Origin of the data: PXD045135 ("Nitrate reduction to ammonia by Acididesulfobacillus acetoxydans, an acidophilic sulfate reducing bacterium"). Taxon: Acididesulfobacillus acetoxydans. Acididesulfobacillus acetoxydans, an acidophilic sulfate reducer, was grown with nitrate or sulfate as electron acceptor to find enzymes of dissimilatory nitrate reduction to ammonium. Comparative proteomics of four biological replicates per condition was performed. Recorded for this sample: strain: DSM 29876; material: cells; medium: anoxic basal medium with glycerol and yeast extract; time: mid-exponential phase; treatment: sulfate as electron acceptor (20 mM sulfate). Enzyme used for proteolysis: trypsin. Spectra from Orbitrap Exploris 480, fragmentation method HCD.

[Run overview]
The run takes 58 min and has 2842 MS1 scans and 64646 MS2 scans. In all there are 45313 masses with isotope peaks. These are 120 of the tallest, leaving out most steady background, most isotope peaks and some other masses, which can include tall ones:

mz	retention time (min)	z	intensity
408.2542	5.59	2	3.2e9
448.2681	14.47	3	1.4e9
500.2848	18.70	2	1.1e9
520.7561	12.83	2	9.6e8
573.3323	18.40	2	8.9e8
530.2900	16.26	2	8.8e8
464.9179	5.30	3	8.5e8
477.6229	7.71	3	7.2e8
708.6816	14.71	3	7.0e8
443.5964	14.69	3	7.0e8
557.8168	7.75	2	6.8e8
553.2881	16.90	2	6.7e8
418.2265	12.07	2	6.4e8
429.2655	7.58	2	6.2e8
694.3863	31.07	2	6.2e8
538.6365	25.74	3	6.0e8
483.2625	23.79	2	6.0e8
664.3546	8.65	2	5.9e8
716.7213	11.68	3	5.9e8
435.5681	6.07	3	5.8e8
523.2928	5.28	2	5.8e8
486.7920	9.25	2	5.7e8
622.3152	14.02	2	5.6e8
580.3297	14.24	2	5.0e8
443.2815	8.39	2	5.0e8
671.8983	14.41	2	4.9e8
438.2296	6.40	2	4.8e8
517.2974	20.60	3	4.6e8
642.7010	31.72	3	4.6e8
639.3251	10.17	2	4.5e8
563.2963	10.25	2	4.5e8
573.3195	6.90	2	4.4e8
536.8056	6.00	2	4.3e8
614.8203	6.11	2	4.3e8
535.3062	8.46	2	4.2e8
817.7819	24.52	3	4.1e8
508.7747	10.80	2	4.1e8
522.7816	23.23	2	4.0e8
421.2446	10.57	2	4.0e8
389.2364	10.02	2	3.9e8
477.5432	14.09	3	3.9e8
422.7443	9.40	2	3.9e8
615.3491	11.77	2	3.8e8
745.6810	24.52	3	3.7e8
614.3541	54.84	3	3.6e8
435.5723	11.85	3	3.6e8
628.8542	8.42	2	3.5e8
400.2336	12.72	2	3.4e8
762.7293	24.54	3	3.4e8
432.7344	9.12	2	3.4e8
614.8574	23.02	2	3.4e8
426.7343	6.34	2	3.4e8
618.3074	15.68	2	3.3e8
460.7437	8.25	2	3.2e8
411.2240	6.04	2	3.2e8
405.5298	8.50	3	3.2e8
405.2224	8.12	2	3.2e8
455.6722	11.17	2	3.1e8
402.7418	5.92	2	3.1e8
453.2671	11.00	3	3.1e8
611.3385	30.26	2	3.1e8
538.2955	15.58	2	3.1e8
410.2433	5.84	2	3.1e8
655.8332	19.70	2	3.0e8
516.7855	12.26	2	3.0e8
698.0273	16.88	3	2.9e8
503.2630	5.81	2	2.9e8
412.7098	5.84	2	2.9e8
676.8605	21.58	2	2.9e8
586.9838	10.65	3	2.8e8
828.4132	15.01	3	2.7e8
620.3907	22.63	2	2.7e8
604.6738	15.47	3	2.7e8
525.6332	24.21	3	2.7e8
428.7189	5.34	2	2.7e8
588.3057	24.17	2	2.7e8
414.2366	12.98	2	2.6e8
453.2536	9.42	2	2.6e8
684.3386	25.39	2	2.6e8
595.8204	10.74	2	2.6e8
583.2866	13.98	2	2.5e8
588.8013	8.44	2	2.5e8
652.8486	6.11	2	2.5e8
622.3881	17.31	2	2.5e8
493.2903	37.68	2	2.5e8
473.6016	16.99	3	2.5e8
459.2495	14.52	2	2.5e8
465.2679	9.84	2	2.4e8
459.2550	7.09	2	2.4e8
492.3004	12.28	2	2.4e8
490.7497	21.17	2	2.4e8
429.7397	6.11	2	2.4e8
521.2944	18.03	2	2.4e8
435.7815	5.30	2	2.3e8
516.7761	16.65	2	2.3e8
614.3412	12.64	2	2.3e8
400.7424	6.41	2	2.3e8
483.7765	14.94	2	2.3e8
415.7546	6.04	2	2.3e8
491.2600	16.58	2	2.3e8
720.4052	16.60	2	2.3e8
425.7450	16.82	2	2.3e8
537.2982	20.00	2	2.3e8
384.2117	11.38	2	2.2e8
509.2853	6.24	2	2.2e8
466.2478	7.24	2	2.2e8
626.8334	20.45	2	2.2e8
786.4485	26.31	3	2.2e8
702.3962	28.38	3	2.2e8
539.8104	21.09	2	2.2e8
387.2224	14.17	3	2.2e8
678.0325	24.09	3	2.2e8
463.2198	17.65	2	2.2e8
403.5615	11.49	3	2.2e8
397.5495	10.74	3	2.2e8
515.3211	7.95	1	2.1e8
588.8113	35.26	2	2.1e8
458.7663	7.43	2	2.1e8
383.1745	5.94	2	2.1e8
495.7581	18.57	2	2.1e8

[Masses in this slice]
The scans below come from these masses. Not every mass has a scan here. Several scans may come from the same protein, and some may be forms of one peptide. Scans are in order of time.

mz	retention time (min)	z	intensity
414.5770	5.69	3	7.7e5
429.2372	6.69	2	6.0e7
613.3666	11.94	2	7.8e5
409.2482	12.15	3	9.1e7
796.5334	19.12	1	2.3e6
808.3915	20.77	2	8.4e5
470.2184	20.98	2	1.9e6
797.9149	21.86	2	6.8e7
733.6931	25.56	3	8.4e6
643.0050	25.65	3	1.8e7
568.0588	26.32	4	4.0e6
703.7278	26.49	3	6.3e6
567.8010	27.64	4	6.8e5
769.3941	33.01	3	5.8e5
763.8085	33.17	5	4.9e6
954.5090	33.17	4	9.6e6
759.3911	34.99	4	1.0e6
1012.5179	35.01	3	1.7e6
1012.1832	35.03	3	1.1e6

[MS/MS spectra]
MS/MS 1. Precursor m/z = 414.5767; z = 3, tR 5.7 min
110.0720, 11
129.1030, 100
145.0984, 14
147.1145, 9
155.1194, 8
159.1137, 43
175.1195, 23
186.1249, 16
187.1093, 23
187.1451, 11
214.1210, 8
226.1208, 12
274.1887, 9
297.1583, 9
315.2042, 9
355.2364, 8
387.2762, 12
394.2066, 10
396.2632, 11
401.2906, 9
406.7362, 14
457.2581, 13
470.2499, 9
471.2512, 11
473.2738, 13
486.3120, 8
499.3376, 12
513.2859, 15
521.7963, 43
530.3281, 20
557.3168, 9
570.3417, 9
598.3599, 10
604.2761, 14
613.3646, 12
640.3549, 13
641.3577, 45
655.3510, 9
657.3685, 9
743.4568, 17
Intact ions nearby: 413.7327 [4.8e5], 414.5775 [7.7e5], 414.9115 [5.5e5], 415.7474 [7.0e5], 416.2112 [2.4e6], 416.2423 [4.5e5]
Matches: {"KAPW(ox)NNKLVR": "high"}
Source protein: Heme-binding protein A (DEACI_2838, A0A8S0Y3K4)
Annotated peaks:
521.7963: y8²⁺
175.1195: y1
743.4568: y6
513.2859: y8-NH3²⁺
473.2738: y7²⁺
387.2762: y3
315.2042: y5²⁺
557.3168: y9²⁺
274.1887: y2

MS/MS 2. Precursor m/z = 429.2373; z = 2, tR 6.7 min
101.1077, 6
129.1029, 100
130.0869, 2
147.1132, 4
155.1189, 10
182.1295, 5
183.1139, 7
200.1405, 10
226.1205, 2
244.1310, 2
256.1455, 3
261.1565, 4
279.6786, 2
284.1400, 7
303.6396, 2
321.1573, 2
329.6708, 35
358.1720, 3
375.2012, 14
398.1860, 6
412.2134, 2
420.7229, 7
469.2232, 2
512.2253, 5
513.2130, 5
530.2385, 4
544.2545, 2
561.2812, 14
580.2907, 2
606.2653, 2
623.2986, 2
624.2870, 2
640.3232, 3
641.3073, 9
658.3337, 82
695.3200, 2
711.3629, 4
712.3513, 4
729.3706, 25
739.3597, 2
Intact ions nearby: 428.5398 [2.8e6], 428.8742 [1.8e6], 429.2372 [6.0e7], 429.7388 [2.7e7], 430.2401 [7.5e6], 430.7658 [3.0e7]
Matches: {"KAPWNNK": "very high"}
Source protein: Heme-binding protein A (DEACI_2838, A0A8S0Y3K4)
Annotated peaks:
129.1029: y1-H2O
658.3337: y5
329.6708: y5²⁺
729.3706: y6
561.2812: y4
375.2012: y3
200.1405: b2
641.3073: y5-NH3
284.1400: int(PW)
420.7229: precursor-NH3²⁺
183.1139: b2-NH3
398.1860: int(PWN)
101.1077: a1
182.1295: b2-H2O
512.2253: int(PWNN)
712.3513: y6-NH3
147.1132: y1
261.1565: y2
711.3629: b6
256.1455: int(PW-CO)
358.1720: y3-NH3
130.0869: y1-NH3
544.2545: y4-NH3
244.1310: y2-NH3
469.2232: int(APWN)
580.2907: b5-NH3
321.1573: y5-NH3²⁺

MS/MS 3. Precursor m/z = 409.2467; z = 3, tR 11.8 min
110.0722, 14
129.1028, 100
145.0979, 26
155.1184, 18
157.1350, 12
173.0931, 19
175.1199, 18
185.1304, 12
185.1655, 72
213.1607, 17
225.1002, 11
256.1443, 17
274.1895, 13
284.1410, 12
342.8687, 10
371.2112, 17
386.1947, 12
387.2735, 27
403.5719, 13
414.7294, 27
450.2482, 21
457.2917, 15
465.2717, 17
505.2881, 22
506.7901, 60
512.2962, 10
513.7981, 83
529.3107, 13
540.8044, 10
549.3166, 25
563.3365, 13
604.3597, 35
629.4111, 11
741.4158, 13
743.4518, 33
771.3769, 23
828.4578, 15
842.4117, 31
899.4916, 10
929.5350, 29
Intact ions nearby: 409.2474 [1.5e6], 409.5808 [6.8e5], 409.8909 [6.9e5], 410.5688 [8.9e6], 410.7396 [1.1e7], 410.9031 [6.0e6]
Against scan 1, this peptide measures about 15.99 Da lighter. Shared peaks include scan 1's y1, y2, y3 and y6. Moved by the same mass, divided by the ion's charge: scan 1's y7²⁺ to 465.2717, y8²⁺ to 513.7981, y9²⁺ to 549.3166.
Matches: {"KAPWNNKLVR": "very high"}
Source protein: Heme-binding protein A (DEACI_2838, A0A8S0Y3K4)
Annotated peaks:
513.7981: y8²⁺
743.4518: y6
929.5350: y7
387.2735: y3
549.3166: y9²⁺
505.2881: y8-NH3²⁺
175.1199: y1
465.2717: y7²⁺
274.1895: y2
403.5719: precursor-NH3³⁺
629.4111: y5
540.8044: y9-NH3²⁺
342.8687: y8³⁺
Likely co-fragmented peptide: VILASHFGRPK, charge 3, m/z 408.91; its peaks: b2 213.1607, y4 457.2917, y5 604.3597, y6 741.4158, y8 899.4916

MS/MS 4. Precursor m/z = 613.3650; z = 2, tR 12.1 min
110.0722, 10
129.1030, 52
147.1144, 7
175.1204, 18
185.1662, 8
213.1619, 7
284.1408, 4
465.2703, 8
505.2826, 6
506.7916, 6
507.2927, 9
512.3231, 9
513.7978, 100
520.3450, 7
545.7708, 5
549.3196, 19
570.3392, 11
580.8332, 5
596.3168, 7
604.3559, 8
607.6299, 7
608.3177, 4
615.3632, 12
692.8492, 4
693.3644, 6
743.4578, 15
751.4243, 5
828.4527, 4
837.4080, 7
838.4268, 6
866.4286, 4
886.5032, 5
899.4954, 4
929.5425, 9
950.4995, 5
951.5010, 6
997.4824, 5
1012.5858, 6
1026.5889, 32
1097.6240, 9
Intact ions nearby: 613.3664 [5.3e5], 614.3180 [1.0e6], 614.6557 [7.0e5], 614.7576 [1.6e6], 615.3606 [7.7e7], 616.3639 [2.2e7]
Same neutral mass as scan 3, in a different charge state and at about the same time. Recurring here: scan 3's y1, y6, y7, y7²⁺, y8²⁺ and y9²⁺.
Matches: {"KAPWNNKLVR": "very high"}
Source protein: Heme-binding protein A (DEACI_2838, A0A8S0Y3K4)
Annotated peaks:
513.7978: y8²⁺
1026.5889: y8
549.3196: y9²⁺
175.1204: y1
743.4578: y6
929.5425: y7
1097.6240: y9
604.3559: precursor-H2O²⁺
185.1662: int(LV-CO)
465.2703: y7²⁺
213.1619: int(LV)
505.2826: y8-NH3²⁺
284.1408: int(PW)

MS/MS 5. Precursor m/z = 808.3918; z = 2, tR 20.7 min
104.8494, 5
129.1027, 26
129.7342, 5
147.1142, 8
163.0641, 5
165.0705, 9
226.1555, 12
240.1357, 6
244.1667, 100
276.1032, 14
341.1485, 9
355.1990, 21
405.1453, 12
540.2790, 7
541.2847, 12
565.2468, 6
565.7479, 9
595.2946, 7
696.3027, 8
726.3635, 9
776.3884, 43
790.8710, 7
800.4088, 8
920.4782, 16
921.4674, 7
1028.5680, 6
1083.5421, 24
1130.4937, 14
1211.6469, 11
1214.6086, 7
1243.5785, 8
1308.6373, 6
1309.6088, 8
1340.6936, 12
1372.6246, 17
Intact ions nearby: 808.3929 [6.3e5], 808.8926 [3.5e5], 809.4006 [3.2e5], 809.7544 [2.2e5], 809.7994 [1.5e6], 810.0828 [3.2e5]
Matches: {"M(ox)QEKYSFAEIEPK": "very high"}
Source protein: Leucine--tRNA ligase (leuS, A0A8S0VVF4)
Annotated peaks:
244.1667: y2
776.3884: precursor-CH4SO²⁺
129.1027: y1-H2O
1083.5421: y9
355.1990: y3-H2O
1372.6246: b11
920.4782: y8
1130.4937: b9
276.1032: b2
1340.6936: y11
226.1555: y2-H2O
405.1453: b3
1211.6469: y10
726.3635: y12-NH3²⁺
565.7479: b9²⁺
341.1485: b3-CH4SO
696.3027: b5
1243.5785: b10
147.1142: y1

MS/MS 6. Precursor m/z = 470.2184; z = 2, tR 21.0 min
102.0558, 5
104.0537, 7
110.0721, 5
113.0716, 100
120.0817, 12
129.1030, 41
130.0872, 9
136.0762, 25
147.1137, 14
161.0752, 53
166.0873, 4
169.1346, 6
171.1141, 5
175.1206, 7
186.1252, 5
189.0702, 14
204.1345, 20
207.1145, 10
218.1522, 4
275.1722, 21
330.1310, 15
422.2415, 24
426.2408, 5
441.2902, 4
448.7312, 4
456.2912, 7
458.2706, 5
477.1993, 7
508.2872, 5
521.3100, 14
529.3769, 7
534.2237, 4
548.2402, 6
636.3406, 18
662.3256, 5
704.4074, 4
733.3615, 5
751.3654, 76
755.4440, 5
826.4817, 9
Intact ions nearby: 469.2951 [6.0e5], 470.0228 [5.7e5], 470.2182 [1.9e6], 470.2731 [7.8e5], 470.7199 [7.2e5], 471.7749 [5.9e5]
Matches: {"GMDDVFAGK": "very high"}
Source protein: Heme-binding protein A (DEACI_2838, A0A8S0Y3K4)
Annotated peaks:
751.3654: y7
161.0752: a2
129.1030: y1-H2O
422.2415: y4
275.1722: y3
204.1345: y2
636.3406: y6
330.1310: int(DDV)
147.1137: y1
521.3100: y5
189.0702: b2
120.0817: F immonium
130.0872: y1-NH3
477.1993: int(DDVF)
104.0537: M immonium
733.3615: y7-H2O
186.1252: y2-H2O

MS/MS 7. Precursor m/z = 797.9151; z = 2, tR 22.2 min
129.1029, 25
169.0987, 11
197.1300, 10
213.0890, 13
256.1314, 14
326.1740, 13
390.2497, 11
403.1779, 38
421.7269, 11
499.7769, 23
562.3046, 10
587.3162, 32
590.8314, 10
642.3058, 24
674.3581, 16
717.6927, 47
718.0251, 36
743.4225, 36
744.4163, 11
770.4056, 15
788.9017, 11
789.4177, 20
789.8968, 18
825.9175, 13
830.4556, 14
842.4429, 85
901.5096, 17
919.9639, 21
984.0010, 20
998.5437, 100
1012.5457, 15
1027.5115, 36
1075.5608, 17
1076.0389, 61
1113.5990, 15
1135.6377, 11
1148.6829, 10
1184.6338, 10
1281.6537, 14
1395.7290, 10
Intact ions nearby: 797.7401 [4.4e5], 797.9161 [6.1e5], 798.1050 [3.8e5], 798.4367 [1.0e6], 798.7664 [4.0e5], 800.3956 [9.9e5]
Matches: {"QAMEYAIDKDALVK": "low"}
Source protein: Heme-binding protein A (DEACI_2838, A0A8S0Y3K4), if the peptide is right
Annotated peaks:
129.1029: y1-H2O
1135.6377: y10
788.9017: precursor-H2O²⁺
1395.7290: y12
Likely co-fragmented peptide: RMDPAAKPDLLATGLPASPGAASGK, charge 3, m/z 798.10; its peaks: b3 403.1779, y7 587.3162, b6 642.3058, y12 1012.5457, y14 1184.6338

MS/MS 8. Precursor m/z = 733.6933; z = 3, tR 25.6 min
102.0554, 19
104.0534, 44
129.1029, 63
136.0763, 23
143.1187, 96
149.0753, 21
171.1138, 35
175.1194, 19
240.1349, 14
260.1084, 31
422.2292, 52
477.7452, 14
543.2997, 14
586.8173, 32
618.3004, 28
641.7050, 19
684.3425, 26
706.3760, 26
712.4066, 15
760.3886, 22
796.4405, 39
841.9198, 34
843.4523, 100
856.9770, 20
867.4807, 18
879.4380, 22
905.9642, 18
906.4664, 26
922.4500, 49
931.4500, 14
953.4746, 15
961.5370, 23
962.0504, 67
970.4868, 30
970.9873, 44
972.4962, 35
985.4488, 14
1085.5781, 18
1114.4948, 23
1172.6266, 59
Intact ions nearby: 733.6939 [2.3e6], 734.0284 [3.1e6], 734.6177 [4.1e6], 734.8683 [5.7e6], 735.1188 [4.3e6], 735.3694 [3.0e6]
Matches: {"MQEKYSFAEIEPKWQER": "very high"}
Source protein: Leucine--tRNA ligase (leuS, A0A8S0VVF4)
Annotated peaks:
843.4523: y6
422.2292: y6²⁺
970.9873: y15²⁺ M+1
104.0534: M immonium
972.4962: y7
841.9198: y13²⁺
260.1084: b2
970.4868: y15²⁺
618.3004: y4
906.4664: y14²⁺ M+1
136.0763: Y immonium
1114.4948: b9
760.3886: y12²⁺
102.0554: E immonium
175.1194: y1
1085.5781: y8
905.9642: y14²⁺
543.2997: y8²⁺
477.7452: y7-H2O²⁺
985.4488: b8
Likely co-fragmented peptide: AVETGRMWVNDYNNLPAHAPFGGYKK, charge 4, m/z 734.62; its peaks: b2 171.1138, y7 796.4405, y8 867.4807, b8 931.4500, y11 1172.6266

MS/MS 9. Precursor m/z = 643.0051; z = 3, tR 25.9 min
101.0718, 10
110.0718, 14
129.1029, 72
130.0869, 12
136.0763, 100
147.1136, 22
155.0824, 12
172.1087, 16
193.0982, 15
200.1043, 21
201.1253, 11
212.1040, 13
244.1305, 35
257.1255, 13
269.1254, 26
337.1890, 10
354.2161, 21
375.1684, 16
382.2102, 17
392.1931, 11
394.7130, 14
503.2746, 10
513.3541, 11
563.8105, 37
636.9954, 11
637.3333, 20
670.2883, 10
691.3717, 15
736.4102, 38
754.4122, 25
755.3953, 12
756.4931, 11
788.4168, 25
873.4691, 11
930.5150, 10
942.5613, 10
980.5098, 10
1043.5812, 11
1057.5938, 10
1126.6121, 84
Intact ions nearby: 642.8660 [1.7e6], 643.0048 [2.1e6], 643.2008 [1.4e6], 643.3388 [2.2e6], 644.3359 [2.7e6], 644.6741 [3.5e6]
Matches: {"QAGYPNGLPGVHPMVYVK": "high"}
Source protein: Heme-binding protein A (DEACI_2838, A0A8S0Y3K4)
Annotated peaks:
136.0763: Y immonium
1126.6121: y10
129.1029: y1-H2O
736.4102: y6
563.8105: y10²⁺
269.1254: int(PNG)
754.4122: y14²⁺
147.1136: y1
200.1043: b2
637.3333: precursor-NH3³⁺
382.2102: int(PNGL)
172.1087: a2
375.1684: int(YPN)
110.0718: H immonium
212.1040: int(PN)
257.1255: b3
155.0824: int(PG)
130.0869: y1-NH3
873.4691: y7
636.9954: precursor-H2O³⁺
101.0718: a1

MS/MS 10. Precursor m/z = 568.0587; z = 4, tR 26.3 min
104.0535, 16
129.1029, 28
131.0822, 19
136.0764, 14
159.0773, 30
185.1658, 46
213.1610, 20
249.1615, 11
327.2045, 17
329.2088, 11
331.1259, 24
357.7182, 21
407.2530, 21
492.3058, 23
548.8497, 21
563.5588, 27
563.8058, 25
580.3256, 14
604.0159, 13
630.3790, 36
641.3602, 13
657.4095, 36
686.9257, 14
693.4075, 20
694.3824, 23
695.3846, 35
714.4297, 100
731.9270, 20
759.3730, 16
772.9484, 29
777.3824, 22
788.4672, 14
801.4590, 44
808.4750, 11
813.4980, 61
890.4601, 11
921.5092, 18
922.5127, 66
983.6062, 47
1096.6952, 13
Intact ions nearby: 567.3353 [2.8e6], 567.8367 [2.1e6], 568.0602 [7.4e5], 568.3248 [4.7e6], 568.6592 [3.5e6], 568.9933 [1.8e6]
Matches: {"QAMEYAIDKDALVKLYNKR": "high"}
Source protein: Heme-binding protein A (DEACI_2838, A0A8S0Y3K4)
Annotated peaks:
563.5588: precursor-H2O⁴⁺
563.8058: precursor-NH3⁴⁺
693.4075: y5
731.9270: y12²⁺
104.0535: M immonium
136.0764: Y immonium
580.3256: y4
788.4672: y13²⁺
604.0159: y15³⁺
Likely co-fragmented peptide: TGGDIYIGIVGPVRTGK, charge 3, m/z 568.32; its peaks: b2 159.0773, b4 331.1259, y6 657.4095, y7 714.4297, b8 777.3824, y8 813.4980, y10 983.6062, y11 1096.6952

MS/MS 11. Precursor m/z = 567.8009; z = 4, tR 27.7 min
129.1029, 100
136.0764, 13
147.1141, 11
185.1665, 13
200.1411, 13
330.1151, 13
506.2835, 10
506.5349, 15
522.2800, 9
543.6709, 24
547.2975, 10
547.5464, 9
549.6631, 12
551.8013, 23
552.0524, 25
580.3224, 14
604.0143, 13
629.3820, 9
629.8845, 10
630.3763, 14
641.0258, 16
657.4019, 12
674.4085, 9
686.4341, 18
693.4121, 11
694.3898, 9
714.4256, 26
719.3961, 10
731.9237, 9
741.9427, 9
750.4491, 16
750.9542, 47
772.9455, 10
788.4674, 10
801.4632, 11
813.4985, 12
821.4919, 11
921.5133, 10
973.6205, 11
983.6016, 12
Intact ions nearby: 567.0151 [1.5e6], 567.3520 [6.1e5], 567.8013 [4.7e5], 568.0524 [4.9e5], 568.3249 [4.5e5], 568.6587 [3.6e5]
Against scan 10, this peptide measures about 1.03 Da lighter. Shared peaks include scan 10's y4, y5, y12²⁺, y13²⁺ and y15³⁺.
Matches: {"(pyro)-QAM(ox)EYAIDKDALVKLYNKR": "very high"}
Source protein: Heme-binding protein A (DEACI_2838, A0A8S0Y3K4)
Annotated peaks:
552.0524: precursor-CH4SO⁴⁺ M+1
551.8013: precursor-CH4SO⁴⁺
580.3224: y4
136.0764: Y immonium
604.0143: y15³⁺
330.1151: b3
549.6631: y14³⁺
821.4919: y6
693.4121: y5
788.4674: y13²⁺
674.4085: y11²⁺
731.9237: y12²⁺
522.2800: y17⁴⁺
Likely co-fragmented peptide: TGGDIYIGIVGPVRTGK, charge 3, m/z 568.32; its peaks: y1 147.1141, y6 657.4019, y7 714.4256, y8 813.4985, y10 983.6016

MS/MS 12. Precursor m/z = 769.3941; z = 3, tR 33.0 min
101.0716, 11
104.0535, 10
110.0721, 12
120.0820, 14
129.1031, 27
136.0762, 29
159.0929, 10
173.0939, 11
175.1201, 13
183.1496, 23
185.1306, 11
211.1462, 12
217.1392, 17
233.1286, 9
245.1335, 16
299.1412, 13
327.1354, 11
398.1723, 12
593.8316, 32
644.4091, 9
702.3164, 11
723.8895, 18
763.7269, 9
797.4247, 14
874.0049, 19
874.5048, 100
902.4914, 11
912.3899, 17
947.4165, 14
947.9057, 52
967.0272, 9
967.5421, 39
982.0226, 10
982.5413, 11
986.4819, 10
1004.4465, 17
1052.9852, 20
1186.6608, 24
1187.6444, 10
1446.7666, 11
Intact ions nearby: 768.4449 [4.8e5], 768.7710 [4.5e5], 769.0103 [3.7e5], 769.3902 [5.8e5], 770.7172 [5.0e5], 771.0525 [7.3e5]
Matches: {"YYALAMFPYPSGNLHIGHVR": "high"}
Source protein: Leucine--tRNA ligase (leuS, A0A8S0VVF4)
Annotated peaks:
593.8316: y11²⁺
136.0762: Y immonium
1186.6608: y11
723.8895: y13²⁺
797.4247: y14²⁺
120.0820: F immonium
299.1412: a2
175.1201: y1
398.1723: b3
110.0721: H immonium
327.1354: b2
1446.7666: y13
104.0535: M immonium
982.0226: y18-NH3²⁺
763.7269: precursor-NH3³⁺

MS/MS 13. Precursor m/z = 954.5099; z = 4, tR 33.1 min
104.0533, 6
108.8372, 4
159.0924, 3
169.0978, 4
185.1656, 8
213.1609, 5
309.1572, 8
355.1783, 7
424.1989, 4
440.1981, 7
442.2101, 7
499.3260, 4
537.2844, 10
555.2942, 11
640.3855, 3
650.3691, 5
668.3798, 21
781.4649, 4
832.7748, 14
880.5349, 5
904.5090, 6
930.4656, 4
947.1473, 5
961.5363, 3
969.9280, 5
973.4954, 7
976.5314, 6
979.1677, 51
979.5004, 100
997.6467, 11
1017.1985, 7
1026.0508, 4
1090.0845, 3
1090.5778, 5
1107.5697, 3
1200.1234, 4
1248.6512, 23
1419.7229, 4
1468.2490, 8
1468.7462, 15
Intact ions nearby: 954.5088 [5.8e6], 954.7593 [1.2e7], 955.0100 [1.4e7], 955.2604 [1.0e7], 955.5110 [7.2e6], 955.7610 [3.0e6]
Matches: {"IVPAWSILPPNMPGYQENPSGYKYDPAKAKELLK": "high"}
Source protein: Heme-binding protein A (DEACI_2838, A0A8S0Y3K4)
Annotated peaks:
979.5004: y26³⁺ M+1
979.1677: y26³⁺
1248.6512: y22²⁺
668.3798: int(PAWSIL)
1468.7462: y26²⁺ M+1
832.7748: y22³⁺
997.6467: y9
555.2942: int(PAWSI)
185.1656: a2
309.1572: int(PPN)
1468.2490: y26²⁺
440.1981: int(PPNM)
355.1783: int(PAW)
442.2101: int(PAWS)
904.5090: y16²⁺
104.0533: M immonium
1090.5778: y19²⁺ M+1
213.1609: b2
880.5349: b8
1026.0508: y18²⁺
499.3260: y9²⁺
1419.7229: y25²⁺
1200.1234: y21²⁺
961.5363: y17²⁺
1090.0845: y19²⁺
159.0924: W immonium

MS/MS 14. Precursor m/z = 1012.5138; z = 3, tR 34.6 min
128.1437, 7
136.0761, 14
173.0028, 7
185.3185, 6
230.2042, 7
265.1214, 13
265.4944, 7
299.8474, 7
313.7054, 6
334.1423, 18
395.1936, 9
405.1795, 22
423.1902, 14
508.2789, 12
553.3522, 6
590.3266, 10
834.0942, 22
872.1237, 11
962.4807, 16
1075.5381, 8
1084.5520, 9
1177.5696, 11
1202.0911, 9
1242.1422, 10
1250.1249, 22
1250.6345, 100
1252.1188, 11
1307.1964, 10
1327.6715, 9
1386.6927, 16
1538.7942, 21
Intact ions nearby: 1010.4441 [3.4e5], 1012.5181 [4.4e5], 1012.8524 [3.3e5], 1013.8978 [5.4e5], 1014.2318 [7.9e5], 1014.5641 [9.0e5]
Matches: {"YTSALPN(deam)QGDLSLHPIGTGPFMFKEWK": "very low", "YTSALPNQ(deam)GDLSLHPIGTGPFMFKEWK": "very low"}
Source protein: Heme-binding protein A (DEACI_2838, A0A8S0Y3K4), if the peptide is right
Annotated peaks (top candidate):
1250.6345: y22²⁺
405.1795: b4-H2O
334.1423: b3-H2O
962.4807: b19²⁺
423.1902: b4
136.0761: Y immonium
265.1214: b2
1242.1422: y22-NH3²⁺
1307.1964: y23²⁺
590.3266: y4
1202.0911: y21²⁺
1084.5520: b21²⁺
395.1936: a4
1327.6715: y11
1075.5381: b21-H2O²⁺

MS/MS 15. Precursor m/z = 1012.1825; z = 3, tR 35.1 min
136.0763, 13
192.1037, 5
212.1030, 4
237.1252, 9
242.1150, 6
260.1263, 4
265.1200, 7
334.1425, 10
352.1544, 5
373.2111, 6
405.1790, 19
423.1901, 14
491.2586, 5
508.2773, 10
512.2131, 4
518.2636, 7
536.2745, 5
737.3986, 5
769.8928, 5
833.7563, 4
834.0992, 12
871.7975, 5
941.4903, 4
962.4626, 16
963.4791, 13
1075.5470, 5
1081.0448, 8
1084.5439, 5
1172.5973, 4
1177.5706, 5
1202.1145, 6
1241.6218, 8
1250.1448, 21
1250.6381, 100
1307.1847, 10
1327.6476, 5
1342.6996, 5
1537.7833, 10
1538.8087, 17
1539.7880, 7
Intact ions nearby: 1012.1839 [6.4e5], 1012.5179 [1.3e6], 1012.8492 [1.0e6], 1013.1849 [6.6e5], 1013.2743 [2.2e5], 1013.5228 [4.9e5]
Matches: {"YTSALPNQGDLSLHPIGTGPFMFKEWK": "high"}
Source protein: Heme-binding protein A (DEACI_2838, A0A8S0Y3K4)
Annotated peaks:
1250.1448: y22²⁺
405.1790: b4-H2O
423.1901: b4
136.0763: Y immonium
1537.7833: y13
334.1425: b3-H2O
508.2773: a5
237.1252: a2
1241.6218: y22-NH3²⁺
518.2636: b5-H2O
265.1200: b2
242.1150: int(TSA-H2O)
373.2111: int(TSAL)
536.2745: b5
352.1544: b3
1327.6476: y11
737.3986: y5
1075.5470: b21-NH3²⁺
260.1263: int(TSA)
512.2131: int(PNQGD)

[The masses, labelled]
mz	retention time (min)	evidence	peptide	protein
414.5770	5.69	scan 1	KAPW(ox)NNKLVR	Heme-binding protein A (A0A8S0Y3K4)
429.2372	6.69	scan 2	KAPWNNK	Heme-binding protein A (A0A8S0Y3K4)
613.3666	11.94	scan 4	KAPWNNKLVR	Heme-binding protein A (A0A8S0Y3K4)
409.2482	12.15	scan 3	KAPWNNKLVR	Heme-binding protein A (A0A8S0Y3K4)
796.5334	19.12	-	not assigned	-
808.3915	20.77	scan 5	M(ox)QEKYSFAEIEPK	leuS
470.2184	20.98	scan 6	GMDDVFAGK	Heme-binding protein A (A0A8S0Y3K4)
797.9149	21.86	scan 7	QAMEYAIDKDALVK (uncertain)	Heme-binding protein A (A0A8S0Y3K4), if the peptide is right
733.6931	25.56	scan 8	MQEKYSFAEIEPKWQER	leuS
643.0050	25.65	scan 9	QAGYPNGLPGVHPMVYVK	Heme-binding protein A (A0A8S0Y3K4)
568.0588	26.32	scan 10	QAMEYAIDKDALVKLYNKR	Heme-binding protein A (A0A8S0Y3K4)
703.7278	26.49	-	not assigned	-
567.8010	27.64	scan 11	(pyro)-QAM(ox)EYAIDKDALVKLYNKR	Heme-binding protein A (A0A8S0Y3K4)
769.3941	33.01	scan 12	YYALAMFPYPSGNLHIGHVR	leuS
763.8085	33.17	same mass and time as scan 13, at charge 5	IVPAWSILPPNMPGYQENPSGYKYDPAKAKELLK	Heme-binding protein A (A0A8S0Y3K4)
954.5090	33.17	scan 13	IVPAWSILPPNMPGYQENPSGYKYDPAKAKELLK	Heme-binding protein A (A0A8S0Y3K4)
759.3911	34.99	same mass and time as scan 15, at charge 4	YTSALPNQGDLSLHPIGTGPFMFKEWK	Heme-binding protein A (A0A8S0Y3K4)
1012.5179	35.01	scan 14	YTSALPN(deam)QGDLSLHPIGTGPFMFKEWK (only a guess)	Heme-binding protein A (A0A8S0Y3K4), if the peptide is right
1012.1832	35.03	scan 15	YTSALPNQGDLSLHPIGTGPFMFKEWK	Heme-binding protein A (A0A8S0Y3K4)

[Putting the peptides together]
- Scans 1, 2, 3, 4, 6, 9, 10, 11, 13 and 15: 7 peptides of Heme-binding protein A (DEACI_2838, A0A8S0Y3K4). These scans cover residues 159-167, 209-235 and 324-404 of its 564 residues. Scans 7 and 14 may belong here too.
- Scans 5, 8 and 12: 3 peptides of Leucine--tRNA ligase (leuS, A0A8S0VVF4). These scans cover residues 1-17 and 35-54 of its 856 residues.